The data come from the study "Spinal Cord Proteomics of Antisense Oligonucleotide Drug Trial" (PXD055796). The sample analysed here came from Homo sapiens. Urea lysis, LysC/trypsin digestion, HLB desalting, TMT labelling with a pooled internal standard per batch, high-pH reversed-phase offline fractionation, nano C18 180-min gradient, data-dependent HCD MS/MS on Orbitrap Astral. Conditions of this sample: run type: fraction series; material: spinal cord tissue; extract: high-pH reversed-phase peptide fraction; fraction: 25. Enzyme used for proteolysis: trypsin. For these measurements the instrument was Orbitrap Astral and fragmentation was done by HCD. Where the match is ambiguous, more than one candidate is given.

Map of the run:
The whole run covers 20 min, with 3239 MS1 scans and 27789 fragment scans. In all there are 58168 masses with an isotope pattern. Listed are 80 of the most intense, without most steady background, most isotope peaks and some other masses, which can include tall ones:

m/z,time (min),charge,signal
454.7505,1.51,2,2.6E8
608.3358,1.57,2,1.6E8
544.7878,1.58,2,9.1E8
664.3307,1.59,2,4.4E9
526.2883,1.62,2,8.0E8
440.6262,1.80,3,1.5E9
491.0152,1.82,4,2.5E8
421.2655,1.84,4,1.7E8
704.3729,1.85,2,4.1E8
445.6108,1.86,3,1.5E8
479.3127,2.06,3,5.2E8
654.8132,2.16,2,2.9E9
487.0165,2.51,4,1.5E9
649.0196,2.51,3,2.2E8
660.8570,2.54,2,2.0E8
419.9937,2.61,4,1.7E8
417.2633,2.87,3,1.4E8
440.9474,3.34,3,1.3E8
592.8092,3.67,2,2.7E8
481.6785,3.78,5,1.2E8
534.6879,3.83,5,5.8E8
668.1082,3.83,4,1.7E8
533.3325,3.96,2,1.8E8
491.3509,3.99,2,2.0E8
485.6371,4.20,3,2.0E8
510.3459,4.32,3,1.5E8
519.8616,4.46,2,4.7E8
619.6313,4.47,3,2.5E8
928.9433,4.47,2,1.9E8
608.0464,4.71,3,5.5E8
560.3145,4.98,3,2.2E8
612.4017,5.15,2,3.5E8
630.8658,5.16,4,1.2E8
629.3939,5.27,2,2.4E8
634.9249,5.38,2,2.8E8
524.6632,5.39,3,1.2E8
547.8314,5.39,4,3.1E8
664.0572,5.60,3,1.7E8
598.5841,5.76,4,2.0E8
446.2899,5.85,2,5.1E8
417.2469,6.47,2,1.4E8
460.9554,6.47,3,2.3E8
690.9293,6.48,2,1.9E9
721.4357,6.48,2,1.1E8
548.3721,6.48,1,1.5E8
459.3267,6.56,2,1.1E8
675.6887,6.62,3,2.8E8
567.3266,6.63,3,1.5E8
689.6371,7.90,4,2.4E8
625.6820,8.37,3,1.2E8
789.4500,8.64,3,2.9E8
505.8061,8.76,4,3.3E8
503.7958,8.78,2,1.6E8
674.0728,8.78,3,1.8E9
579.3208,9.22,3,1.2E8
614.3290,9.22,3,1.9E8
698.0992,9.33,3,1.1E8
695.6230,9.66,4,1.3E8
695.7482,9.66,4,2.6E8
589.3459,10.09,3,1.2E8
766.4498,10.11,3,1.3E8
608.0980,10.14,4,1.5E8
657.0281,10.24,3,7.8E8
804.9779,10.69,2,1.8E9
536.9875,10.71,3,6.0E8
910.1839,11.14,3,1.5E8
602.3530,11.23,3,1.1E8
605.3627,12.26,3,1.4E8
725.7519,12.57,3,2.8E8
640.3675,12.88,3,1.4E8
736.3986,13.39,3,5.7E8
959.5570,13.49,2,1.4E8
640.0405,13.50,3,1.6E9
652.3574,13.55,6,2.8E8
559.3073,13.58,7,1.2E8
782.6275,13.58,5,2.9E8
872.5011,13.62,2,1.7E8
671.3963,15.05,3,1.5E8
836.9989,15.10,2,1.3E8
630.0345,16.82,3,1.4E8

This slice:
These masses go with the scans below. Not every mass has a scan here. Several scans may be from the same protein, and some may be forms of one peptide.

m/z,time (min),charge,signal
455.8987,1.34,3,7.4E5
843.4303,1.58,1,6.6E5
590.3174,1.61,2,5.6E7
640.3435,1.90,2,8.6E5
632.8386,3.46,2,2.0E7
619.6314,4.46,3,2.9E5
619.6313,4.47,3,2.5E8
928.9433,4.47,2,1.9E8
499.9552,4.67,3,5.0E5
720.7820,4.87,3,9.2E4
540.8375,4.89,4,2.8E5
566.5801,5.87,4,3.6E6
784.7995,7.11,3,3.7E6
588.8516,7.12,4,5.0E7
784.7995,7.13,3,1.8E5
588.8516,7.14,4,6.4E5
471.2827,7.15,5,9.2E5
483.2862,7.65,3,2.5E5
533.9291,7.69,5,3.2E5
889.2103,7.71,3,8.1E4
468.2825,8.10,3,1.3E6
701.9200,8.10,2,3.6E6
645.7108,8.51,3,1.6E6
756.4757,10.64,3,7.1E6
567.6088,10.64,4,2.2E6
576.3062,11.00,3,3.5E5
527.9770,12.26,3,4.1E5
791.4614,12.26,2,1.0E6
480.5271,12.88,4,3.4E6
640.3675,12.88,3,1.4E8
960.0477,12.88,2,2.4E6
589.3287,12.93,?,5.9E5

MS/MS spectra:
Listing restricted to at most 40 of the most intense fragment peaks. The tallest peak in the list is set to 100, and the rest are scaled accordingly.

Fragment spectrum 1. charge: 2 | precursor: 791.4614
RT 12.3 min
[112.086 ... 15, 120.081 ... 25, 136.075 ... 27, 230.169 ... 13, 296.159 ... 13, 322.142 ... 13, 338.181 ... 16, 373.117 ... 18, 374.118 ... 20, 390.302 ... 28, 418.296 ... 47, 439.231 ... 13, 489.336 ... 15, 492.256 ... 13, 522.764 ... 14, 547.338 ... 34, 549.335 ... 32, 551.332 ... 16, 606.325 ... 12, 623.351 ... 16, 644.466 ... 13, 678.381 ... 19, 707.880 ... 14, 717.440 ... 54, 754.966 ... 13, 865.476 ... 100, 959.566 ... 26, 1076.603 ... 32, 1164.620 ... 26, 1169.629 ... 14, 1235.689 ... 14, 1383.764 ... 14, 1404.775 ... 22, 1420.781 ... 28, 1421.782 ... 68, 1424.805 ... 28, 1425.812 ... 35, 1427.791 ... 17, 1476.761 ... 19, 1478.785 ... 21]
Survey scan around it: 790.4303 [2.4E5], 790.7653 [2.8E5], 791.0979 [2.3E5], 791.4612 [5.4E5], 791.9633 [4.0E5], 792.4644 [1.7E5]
Fragment ions: y2 338.181, y3 439.231, y5 623.351, y7 865.476, y10 1164.620, b1 418.296, b2 489.336, b4 717.440, b6 959.566, y4-H2O 492.256, y5-NH3 606.325, a1 390.302, immonium R-NH3 112.086, immonium Y 136.075
Sequence: [TMTpro]-LALDIEIATYR, moderate; alternatively [TMTpro]-LALDLEIATYR, very low
Leucine and isoleucine cannot be told apart here.
From: Glial fibrillary acidic protein (GFAP, P14136) (or a close relative)

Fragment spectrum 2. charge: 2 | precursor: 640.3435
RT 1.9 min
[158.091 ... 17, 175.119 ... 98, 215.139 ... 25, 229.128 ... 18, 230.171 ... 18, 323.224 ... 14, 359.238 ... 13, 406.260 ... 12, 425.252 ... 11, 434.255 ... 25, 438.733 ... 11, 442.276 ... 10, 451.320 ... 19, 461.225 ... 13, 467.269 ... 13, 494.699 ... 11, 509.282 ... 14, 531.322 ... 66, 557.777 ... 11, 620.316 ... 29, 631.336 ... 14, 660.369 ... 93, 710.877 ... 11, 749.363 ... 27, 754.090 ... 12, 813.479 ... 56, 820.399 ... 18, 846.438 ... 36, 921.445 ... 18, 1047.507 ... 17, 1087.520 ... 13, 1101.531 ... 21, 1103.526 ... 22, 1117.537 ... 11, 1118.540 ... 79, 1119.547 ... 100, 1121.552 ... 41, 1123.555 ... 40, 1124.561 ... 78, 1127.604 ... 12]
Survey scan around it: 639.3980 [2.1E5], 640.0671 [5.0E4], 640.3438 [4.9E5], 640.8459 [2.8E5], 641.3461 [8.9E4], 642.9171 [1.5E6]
Fragment ions: y1 175.119, y3 359.238, y5 531.322, y6 660.369, y8 846.438, b1 434.255, b3 620.316, b4 749.363, b5 820.399, b6 921.445, y1-NH3 158.091, y2-NH3 229.128, y4-H2O 442.276, a1 406.260, parent-H2O(2+) 631.336, TL internal 215.139
Sequence: [TMTpro]-EADEATLAR, very high
From: Glial fibrillary acidic protein (GFAP, P14136)

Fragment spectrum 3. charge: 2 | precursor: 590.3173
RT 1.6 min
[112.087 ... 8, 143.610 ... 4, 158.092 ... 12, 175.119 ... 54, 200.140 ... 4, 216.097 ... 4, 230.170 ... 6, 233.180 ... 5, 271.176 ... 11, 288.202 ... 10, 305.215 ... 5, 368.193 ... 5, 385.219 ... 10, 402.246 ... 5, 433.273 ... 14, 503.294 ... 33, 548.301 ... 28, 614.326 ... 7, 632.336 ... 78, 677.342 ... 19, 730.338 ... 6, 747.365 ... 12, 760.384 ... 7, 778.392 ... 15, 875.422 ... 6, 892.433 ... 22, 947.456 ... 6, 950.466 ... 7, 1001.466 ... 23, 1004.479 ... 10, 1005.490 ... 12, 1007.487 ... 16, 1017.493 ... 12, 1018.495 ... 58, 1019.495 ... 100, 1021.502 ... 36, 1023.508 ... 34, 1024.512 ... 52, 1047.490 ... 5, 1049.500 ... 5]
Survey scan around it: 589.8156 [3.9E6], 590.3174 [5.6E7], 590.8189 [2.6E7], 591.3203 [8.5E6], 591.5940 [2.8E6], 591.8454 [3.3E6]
Fragment ions: y1 175.119, y2 288.202, y3 402.246, y4 503.294, y5 632.336, y6 747.365, b1 433.273, b2 548.301, b3 677.342, b4 778.392, b5 892.433, y1-NH3 158.092, y2-NH3 271.176, y3-NH3 385.219, y5-H2O 614.326, y6-NH3 730.338, b4-H2O 760.384, TN internal 216.097, immonium R-NH3 112.087, tag ion 305.215
Sequence: [TMTpro]-QDETNLR, very high
From: Glial fibrillary acidic protein (GFAP, P14136)

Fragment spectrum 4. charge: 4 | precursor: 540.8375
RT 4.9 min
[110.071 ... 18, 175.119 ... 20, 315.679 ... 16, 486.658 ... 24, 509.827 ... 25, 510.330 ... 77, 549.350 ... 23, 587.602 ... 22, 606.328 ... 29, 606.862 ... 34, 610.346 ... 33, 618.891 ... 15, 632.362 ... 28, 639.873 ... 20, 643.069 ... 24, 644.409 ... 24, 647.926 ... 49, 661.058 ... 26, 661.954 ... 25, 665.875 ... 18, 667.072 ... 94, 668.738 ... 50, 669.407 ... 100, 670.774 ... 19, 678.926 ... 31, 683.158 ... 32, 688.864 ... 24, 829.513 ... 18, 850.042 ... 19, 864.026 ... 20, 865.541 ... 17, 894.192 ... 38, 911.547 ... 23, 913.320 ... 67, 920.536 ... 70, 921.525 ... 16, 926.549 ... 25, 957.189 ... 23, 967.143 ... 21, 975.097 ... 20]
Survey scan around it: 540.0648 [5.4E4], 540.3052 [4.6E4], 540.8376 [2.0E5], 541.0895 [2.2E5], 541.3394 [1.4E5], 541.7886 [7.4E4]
Fragment ions: y1 175.119, y6(2+) 510.330, b6(2+) 606.862, b8-NH3(2+) 864.026
Sequence: [TMTpro]-K[TMTpro]FAADAVK[TMTpro]LER, high
From: Transaldolase (TALDO1, P37837)

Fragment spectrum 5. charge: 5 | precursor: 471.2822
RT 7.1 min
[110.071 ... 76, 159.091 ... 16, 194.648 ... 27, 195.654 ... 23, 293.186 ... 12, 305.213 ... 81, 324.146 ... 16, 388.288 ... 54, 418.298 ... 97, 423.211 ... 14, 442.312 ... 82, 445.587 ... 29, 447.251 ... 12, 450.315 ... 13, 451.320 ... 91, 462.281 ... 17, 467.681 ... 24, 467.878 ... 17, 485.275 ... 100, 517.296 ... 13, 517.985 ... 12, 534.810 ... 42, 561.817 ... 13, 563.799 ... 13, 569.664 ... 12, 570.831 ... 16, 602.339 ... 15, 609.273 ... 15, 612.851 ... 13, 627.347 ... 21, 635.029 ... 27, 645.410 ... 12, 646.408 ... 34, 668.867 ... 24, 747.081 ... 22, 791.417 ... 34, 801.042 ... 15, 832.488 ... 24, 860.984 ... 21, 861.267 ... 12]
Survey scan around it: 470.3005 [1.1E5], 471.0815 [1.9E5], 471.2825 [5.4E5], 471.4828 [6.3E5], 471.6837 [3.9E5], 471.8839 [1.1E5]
Fragment ions: y1 451.320, y2(2+) 442.312, y9(3+) 569.664, b1 418.298, b3 646.408, b4 832.488, b5(2+) 485.275, b6(2+) 534.810, b8(2+) 627.347, b9-H2O(2+) 668.867, parent-H2O(5+) 467.681, parent-NH3(5+) 467.878, WH internal 324.146, WHV internal 423.211, immonium H 110.071, immonium W 159.091, tag ion 305.213
Sequence: [TMTpro]-ILDWHVANTDK[TMTpro]K[TMTpro], very high
From: Transaldolase (TALDO1, P37837)

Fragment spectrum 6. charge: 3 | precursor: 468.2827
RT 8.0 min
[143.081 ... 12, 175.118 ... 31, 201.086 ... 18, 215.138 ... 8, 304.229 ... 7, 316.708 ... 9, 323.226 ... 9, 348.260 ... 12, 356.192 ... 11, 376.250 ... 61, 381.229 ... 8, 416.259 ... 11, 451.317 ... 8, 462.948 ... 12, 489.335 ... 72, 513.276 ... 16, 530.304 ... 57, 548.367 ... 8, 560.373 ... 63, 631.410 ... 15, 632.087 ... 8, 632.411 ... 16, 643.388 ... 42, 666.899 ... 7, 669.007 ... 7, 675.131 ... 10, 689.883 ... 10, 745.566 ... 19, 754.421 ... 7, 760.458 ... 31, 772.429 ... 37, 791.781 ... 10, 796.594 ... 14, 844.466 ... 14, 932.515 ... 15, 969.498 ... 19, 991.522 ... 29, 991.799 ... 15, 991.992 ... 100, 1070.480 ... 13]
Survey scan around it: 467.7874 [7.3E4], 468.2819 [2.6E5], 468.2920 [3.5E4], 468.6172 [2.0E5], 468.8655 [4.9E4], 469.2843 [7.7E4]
Fragment ions: y1 175.118, y3 416.259, y4 530.304, y5 643.388, y6 772.429, b1 376.250, b2 489.335, b3 560.373, b4 631.410, b5 760.458, y4-NH3 513.276, y6-H2O 754.421, a1 348.260, AA internal 143.081, AE internal 201.086, LNQ internal 356.192
Sequence: [TMTpro]-ALAAELNQLR, very high
From: Glial fibrillary acidic protein (GFAP, P14136)

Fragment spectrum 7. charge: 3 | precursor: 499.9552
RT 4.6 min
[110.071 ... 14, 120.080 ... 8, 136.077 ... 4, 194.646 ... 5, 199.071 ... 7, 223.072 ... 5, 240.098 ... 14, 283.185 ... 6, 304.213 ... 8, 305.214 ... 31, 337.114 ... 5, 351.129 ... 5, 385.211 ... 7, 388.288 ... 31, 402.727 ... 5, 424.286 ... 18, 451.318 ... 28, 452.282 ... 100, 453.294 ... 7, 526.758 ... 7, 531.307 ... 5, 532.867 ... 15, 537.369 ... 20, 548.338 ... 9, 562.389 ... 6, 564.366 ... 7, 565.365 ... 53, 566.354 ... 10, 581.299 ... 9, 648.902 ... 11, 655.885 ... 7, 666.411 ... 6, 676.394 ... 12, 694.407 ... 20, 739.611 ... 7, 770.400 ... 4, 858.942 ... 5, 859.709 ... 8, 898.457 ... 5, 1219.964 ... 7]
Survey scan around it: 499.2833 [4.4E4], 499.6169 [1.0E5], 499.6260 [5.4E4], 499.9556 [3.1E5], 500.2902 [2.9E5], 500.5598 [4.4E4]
Fragment ions: y1 451.318, y2 548.338, y3 676.394, y4(2+) 402.727, b1 452.282, b2 565.365, b3 694.407, y2-NH3 531.307, a1 424.286, a2 537.369, a3 666.411, immonium F 120.080, tag ion 305.214
Sequence: [TMTpro]-FLEQQN[Ammonia-loss]K[TMTpro], moderate
From: Glial fibrillary acidic protein (GFAP, P14136) (or a close relative), if the peptide is right

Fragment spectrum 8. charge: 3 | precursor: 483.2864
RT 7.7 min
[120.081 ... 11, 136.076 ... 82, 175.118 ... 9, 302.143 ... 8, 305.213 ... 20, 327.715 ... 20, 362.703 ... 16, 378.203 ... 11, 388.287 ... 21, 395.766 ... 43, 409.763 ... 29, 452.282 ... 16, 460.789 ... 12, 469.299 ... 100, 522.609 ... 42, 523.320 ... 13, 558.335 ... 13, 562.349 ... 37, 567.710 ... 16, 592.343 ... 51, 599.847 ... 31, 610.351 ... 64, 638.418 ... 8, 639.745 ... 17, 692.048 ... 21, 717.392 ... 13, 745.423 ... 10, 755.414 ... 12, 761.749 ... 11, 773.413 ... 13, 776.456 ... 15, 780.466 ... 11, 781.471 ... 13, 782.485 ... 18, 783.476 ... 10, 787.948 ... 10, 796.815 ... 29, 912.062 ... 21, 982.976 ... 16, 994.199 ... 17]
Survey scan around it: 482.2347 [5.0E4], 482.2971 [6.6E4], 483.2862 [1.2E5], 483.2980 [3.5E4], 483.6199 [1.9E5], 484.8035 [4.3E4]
Fragment ions: nothing assigned
Sequence: no reliable match

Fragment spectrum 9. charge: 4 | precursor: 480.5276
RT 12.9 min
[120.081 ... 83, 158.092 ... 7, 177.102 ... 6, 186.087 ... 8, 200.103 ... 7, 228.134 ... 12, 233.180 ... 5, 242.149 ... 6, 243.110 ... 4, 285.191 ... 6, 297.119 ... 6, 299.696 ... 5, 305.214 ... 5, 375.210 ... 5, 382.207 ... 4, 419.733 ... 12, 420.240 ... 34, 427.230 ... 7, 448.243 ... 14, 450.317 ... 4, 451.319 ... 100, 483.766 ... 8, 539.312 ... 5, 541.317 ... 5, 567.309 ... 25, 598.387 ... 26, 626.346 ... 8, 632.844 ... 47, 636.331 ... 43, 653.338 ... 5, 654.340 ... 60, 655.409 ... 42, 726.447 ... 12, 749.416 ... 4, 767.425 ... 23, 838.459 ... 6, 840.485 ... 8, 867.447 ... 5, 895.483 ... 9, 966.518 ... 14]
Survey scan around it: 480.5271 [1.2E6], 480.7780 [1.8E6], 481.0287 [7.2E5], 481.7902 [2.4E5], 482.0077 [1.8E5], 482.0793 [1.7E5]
Fragment ions: y1 451.319, y2 598.387, y2(2+) 299.696, y3 655.409, y4 726.447, y5 840.485, y8(2+) 541.317, b1 420.240, b2 567.309, b3 654.340, b4 767.425, b5 838.459, b6 895.483, b7 966.518, b3-H2O 636.331, b4-H2O 749.416, a2 539.312, a3 626.346, NA-CO internal 158.092, NA internal 186.087, AGA internal 200.103, LN internal 228.134, LAG internal 242.149, NAG internal 243.110, immonium F 120.081, tag ion 305.214
Sequence: [TMTpro]-DFSLAGALNAGFK[TMTpro], very high
From: Glial fibrillary acidic protein (GFAP, P14136)

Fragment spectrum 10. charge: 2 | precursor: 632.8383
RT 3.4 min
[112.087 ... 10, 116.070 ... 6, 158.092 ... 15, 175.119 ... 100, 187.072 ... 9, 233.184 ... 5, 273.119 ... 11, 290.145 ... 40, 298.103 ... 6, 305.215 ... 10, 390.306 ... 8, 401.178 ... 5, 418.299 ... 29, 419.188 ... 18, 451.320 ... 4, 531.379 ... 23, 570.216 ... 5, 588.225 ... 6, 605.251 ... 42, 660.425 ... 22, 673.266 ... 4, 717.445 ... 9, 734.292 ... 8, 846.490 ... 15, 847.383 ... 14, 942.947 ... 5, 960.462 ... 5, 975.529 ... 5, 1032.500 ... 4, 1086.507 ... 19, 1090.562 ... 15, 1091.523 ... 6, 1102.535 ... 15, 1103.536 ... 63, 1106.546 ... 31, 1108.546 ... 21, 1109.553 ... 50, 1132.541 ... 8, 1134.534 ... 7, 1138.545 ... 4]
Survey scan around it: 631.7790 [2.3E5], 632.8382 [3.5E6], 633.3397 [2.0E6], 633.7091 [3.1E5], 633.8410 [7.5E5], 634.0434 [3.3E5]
Fragment ions: y1 175.119, y2 290.145, y3 419.188, y5 605.251, y6 734.292, y7 847.383, b1 418.299, b2 531.379, b3 660.425, b4 717.445, b5 846.490, b6 975.529, b7 1090.562, y1-NH3 158.092, y2-NH3 273.119, y3-H2O 401.178, y5-NH3 588.225, a1 390.306, EG internal 187.072, immonium R-NH3 112.087, tag ion 305.215
Sequence: [TMTpro]-LLEGEEN[Deamidated]R, very high
From: Glial fibrillary acidic protein (GFAP, P14136)

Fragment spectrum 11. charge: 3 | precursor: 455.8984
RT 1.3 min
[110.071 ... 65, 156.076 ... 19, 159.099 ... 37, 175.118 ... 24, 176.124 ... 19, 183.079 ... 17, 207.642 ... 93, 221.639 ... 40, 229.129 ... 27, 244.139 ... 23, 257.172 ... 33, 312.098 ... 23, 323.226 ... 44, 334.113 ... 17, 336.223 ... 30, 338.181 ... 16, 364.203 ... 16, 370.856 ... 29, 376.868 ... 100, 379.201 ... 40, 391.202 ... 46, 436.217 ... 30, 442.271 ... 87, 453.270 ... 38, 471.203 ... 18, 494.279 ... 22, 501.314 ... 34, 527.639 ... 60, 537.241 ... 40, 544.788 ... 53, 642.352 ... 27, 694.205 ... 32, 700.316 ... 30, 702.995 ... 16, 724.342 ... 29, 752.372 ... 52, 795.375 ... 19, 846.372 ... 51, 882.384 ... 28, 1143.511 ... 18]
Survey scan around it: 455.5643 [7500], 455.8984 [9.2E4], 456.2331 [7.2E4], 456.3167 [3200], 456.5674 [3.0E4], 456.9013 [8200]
Fragment ions: y1 175.118, y3 494.279, y5 724.342, y6 795.375, b1 442.271, b1(2+) 221.639, b3 642.352, b4(2+) 379.201, immonium H 110.071
Sequence: [TMTpro]-HEAN[Deamidated]DYRR, low; alternatively [TMTpro]-HEANDYR[Deamidated]R, very low
Localization is not certain.
From: Glial fibrillary acidic protein (GFAP, P14136)

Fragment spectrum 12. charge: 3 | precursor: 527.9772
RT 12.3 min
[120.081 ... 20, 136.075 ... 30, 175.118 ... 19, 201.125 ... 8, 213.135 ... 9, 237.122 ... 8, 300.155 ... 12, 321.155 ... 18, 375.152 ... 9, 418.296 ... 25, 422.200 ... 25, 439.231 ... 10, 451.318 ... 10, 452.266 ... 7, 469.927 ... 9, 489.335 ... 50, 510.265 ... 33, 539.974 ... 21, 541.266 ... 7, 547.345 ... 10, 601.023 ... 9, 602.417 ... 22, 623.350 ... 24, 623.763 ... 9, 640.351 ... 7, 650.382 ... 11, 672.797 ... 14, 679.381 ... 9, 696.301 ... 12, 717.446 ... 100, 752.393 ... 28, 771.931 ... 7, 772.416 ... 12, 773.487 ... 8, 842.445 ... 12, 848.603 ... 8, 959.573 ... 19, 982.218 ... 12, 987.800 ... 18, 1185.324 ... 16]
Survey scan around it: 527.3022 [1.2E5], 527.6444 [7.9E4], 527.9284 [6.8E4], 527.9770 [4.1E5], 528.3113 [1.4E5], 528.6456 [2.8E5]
Fragment ions: y1 175.118, y3 439.231, y4 510.265, y5 623.350, y6 752.393, b1 418.296, b2 489.335, b3 602.417, b4 717.446, b6 959.573, y2-NH3 321.155, y3-NH3 422.200, ALD internal 300.155, immonium Y 136.075
Sequence: [TMTpro]-LALDIEIATYR, moderate; alternatively [TMTpro]-LALDLEIATYR, very low
Leucine and isoleucine cannot be told apart here.
From: Glial fibrillary acidic protein (GFAP, P14136) (or a close relative)

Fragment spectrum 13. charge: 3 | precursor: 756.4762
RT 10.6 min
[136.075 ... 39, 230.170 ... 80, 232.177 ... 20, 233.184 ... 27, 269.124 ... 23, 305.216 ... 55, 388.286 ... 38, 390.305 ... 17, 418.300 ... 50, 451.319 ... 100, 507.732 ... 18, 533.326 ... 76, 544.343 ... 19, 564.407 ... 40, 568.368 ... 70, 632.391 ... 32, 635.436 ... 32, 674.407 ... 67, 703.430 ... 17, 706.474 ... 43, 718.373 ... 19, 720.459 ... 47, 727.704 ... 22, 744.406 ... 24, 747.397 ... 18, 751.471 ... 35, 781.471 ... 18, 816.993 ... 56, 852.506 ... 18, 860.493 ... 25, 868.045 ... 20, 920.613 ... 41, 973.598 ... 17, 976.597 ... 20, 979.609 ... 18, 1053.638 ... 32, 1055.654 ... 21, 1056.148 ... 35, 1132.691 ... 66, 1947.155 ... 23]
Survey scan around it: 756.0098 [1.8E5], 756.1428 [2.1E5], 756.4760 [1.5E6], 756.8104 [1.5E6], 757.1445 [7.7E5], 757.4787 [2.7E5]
Fragment ions: y1 451.319, y2 564.407, y3 635.436, y4 706.474, y6 920.613, y8 1132.691, y11(2+) 868.045, b1 418.300, b2 533.326, b3 632.391, b4 703.430, b5(2+) 568.368, b7(2+) 674.407, b9(2+) 781.471, b10(2+) 816.993, b11(2+) 852.506, a1 390.305, tag ion 305.216
Sequence: [TMTpro]-LDVAK[TMTpro]PDLTAALK[TMTpro], very high
From: Glial fibrillary acidic protein (GFAP, P14136)

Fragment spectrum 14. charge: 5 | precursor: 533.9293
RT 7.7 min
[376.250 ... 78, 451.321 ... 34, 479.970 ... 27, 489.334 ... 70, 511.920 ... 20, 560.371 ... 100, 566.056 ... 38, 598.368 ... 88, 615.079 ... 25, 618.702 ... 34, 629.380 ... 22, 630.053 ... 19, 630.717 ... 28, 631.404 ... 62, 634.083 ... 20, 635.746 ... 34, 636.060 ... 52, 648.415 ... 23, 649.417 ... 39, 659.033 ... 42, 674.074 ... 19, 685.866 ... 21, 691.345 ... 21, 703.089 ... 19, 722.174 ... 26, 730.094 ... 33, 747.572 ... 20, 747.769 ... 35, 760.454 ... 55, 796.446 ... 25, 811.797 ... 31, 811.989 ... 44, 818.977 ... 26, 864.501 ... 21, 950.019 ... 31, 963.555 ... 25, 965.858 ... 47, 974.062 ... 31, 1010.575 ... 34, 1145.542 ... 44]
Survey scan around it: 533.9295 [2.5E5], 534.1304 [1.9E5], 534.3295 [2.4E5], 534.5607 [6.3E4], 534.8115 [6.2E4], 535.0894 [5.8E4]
Relative to scan 6, the neutral mass is about 1262.78 Da heavier. The peaks in common include scan 6's b1, b2, b3, b4 and b5.
Fragment ions: y1 451.321, y3 649.417, y7(3+) 479.970, y10(3+) 598.368, y11(3+) 636.060, b1 376.250, b2 489.334, b3 560.371, b4 631.404, b5 760.454, b12(3+) 630.053
Sequence: [TMTpro]-ALAAELNQLRAK[TMTpro]EPTK[TMTpro], very high
From: Glial fibrillary acidic protein (GFAP, P14136)

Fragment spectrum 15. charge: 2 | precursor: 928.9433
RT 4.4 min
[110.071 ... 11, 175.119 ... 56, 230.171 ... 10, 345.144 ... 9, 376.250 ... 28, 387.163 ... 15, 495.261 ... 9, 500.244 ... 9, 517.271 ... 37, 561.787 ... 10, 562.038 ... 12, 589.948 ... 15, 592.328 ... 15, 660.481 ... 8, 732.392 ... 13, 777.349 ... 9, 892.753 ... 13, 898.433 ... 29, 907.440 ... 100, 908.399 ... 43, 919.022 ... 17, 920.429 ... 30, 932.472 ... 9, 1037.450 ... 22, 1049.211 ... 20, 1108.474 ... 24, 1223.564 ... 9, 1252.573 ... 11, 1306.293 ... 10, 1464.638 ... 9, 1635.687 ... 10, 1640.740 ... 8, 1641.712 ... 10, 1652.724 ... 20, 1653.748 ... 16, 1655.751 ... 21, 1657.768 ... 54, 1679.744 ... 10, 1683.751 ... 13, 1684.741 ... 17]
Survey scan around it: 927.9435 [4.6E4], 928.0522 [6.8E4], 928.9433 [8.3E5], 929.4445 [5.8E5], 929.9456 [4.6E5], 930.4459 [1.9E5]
Fragment ions: y1 175.119, y4 517.271, y6 777.349, y7 908.399, y8 1037.450, y9 1108.474, b1 376.250, b3 592.328, y3-NH3 387.163, y4-NH3 500.244
Sequence: [TMTpro]-ASERAEMMELNDR via the M+1 peak, high
From: Glial fibrillary acidic protein (GFAP, P14136)

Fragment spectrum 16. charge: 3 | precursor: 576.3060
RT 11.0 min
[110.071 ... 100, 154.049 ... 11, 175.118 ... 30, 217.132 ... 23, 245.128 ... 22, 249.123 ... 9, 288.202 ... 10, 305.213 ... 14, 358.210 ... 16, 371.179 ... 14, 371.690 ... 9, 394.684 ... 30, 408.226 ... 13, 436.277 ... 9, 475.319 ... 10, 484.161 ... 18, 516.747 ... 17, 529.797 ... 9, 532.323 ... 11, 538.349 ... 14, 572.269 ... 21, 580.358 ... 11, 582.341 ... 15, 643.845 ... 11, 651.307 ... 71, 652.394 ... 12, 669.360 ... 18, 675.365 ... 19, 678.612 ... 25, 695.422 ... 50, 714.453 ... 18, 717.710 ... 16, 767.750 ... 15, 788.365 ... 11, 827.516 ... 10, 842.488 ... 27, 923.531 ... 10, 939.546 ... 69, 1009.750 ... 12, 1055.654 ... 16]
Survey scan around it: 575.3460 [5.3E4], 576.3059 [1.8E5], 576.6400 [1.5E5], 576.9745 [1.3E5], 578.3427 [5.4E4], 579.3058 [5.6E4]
Fragment ions: y1 175.118, y2 288.202, y4 582.341, y5 695.422, y6 842.488, y7 939.546, b3 651.307, b4 788.365, b4(2+) 394.684, b6(2+) 516.747, PF-CO internal 217.132, PF internal 245.128, PFL internal 358.210, FLF internal 408.226, immonium H 110.071, tag ion 305.213
Sequence: [TMTpro]-C[Carbamidomethyl]ADHPFLFFIR, very high
From: Serpin B9 (SERPINB9, P50453) (or a close relative)

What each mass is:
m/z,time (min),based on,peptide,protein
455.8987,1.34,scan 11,[TMTpro]-HEAN[Deamidated]DYRR (site uncertain),GFAP
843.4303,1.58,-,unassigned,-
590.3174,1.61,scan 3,[TMTpro]-QDETNLR,GFAP
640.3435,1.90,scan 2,[TMTpro]-EADEATLAR,GFAP
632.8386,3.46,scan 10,[TMTpro]-LLEGEEN[Deamidated]R,GFAP
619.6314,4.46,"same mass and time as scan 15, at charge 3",[TMTpro]-ASERAEMMELNDR via the M+1 peak,GFAP
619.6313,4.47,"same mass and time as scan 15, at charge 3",[TMTpro]-ASERAEMMELNDR via the M+1 peak,GFAP
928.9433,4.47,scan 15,[TMTpro]-ASERAEMMELNDR via the M+1 peak,GFAP
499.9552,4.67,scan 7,[TMTpro]-FLEQQN[Ammonia-loss]K[TMTpro] (uncertain),"GFAP (or a close relative), if the peptide is right"
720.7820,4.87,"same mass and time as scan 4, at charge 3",[TMTpro]-K[TMTpro]FAADAVK[TMTpro]LER,TALDO1
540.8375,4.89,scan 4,[TMTpro]-K[TMTpro]FAADAVK[TMTpro]LER,TALDO1
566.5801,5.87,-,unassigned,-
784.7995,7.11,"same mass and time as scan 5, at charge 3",[TMTpro]-ILDWHVANTDK[TMTpro]K[TMTpro],TALDO1
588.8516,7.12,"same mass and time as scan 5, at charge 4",[TMTpro]-ILDWHVANTDK[TMTpro]K[TMTpro],TALDO1
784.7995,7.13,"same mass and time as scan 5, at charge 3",[TMTpro]-ILDWHVANTDK[TMTpro]K[TMTpro],TALDO1
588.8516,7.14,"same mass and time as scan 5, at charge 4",[TMTpro]-ILDWHVANTDK[TMTpro]K[TMTpro],TALDO1
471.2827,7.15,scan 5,[TMTpro]-ILDWHVANTDK[TMTpro]K[TMTpro],TALDO1
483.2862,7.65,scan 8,unassigned,-
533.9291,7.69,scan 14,[TMTpro]-ALAAELNQLRAK[TMTpro]EPTK[TMTpro],GFAP
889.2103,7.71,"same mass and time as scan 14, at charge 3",[TMTpro]-ALAAELNQLRAK[TMTpro]EPTK[TMTpro],GFAP
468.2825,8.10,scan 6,[TMTpro]-ALAAELNQLR,GFAP
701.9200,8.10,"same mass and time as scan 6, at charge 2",[TMTpro]-ALAAELNQLR,GFAP
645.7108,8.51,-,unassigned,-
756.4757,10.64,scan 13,[TMTpro]-LDVAK[TMTpro]PDLTAALK[TMTpro],GFAP
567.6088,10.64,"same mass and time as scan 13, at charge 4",[TMTpro]-LDVAK[TMTpro]PDLTAALK[TMTpro],GFAP
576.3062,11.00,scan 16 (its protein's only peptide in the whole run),[TMTpro]-C[Carbamidomethyl]ADHPFLFFIR,SERPINB9 (or a close relative) (rests on one peptide)
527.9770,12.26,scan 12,[TMTpro]-LALDIEIATYR (I or L uncertain),GFAP (or a close relative)
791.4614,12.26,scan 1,[TMTpro]-LALDIEIATYR (I or L uncertain),GFAP (or a close relative)
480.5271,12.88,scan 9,[TMTpro]-DFSLAGALNAGFK[TMTpro],GFAP
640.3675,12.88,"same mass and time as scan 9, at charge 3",[TMTpro]-DFSLAGALNAGFK[TMTpro],GFAP
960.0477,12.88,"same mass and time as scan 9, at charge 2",[TMTpro]-DFSLAGALNAGFK[TMTpro],GFAP
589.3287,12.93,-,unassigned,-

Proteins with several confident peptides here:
- Scans 1, 2, 3, 6, 9, 10, 11, 12, 13, 14 and 15: 10 peptides of Glial fibrillary acidic protein (GFAP, P14136). These scans cover residues 51-63, 67-79, 96-111, 156-162, 175-183, 224-236, 280-287, 357-367 and 369-376 of its 432 residues. 1 of the peptides could also come from a close relative. Scan 7 may belong here too.
- Scans 4 and 5: 2 peptides of Transaldolase (TALDO1, P37837). These scans cover residues 193-204 and 314-324 of its 337 residues.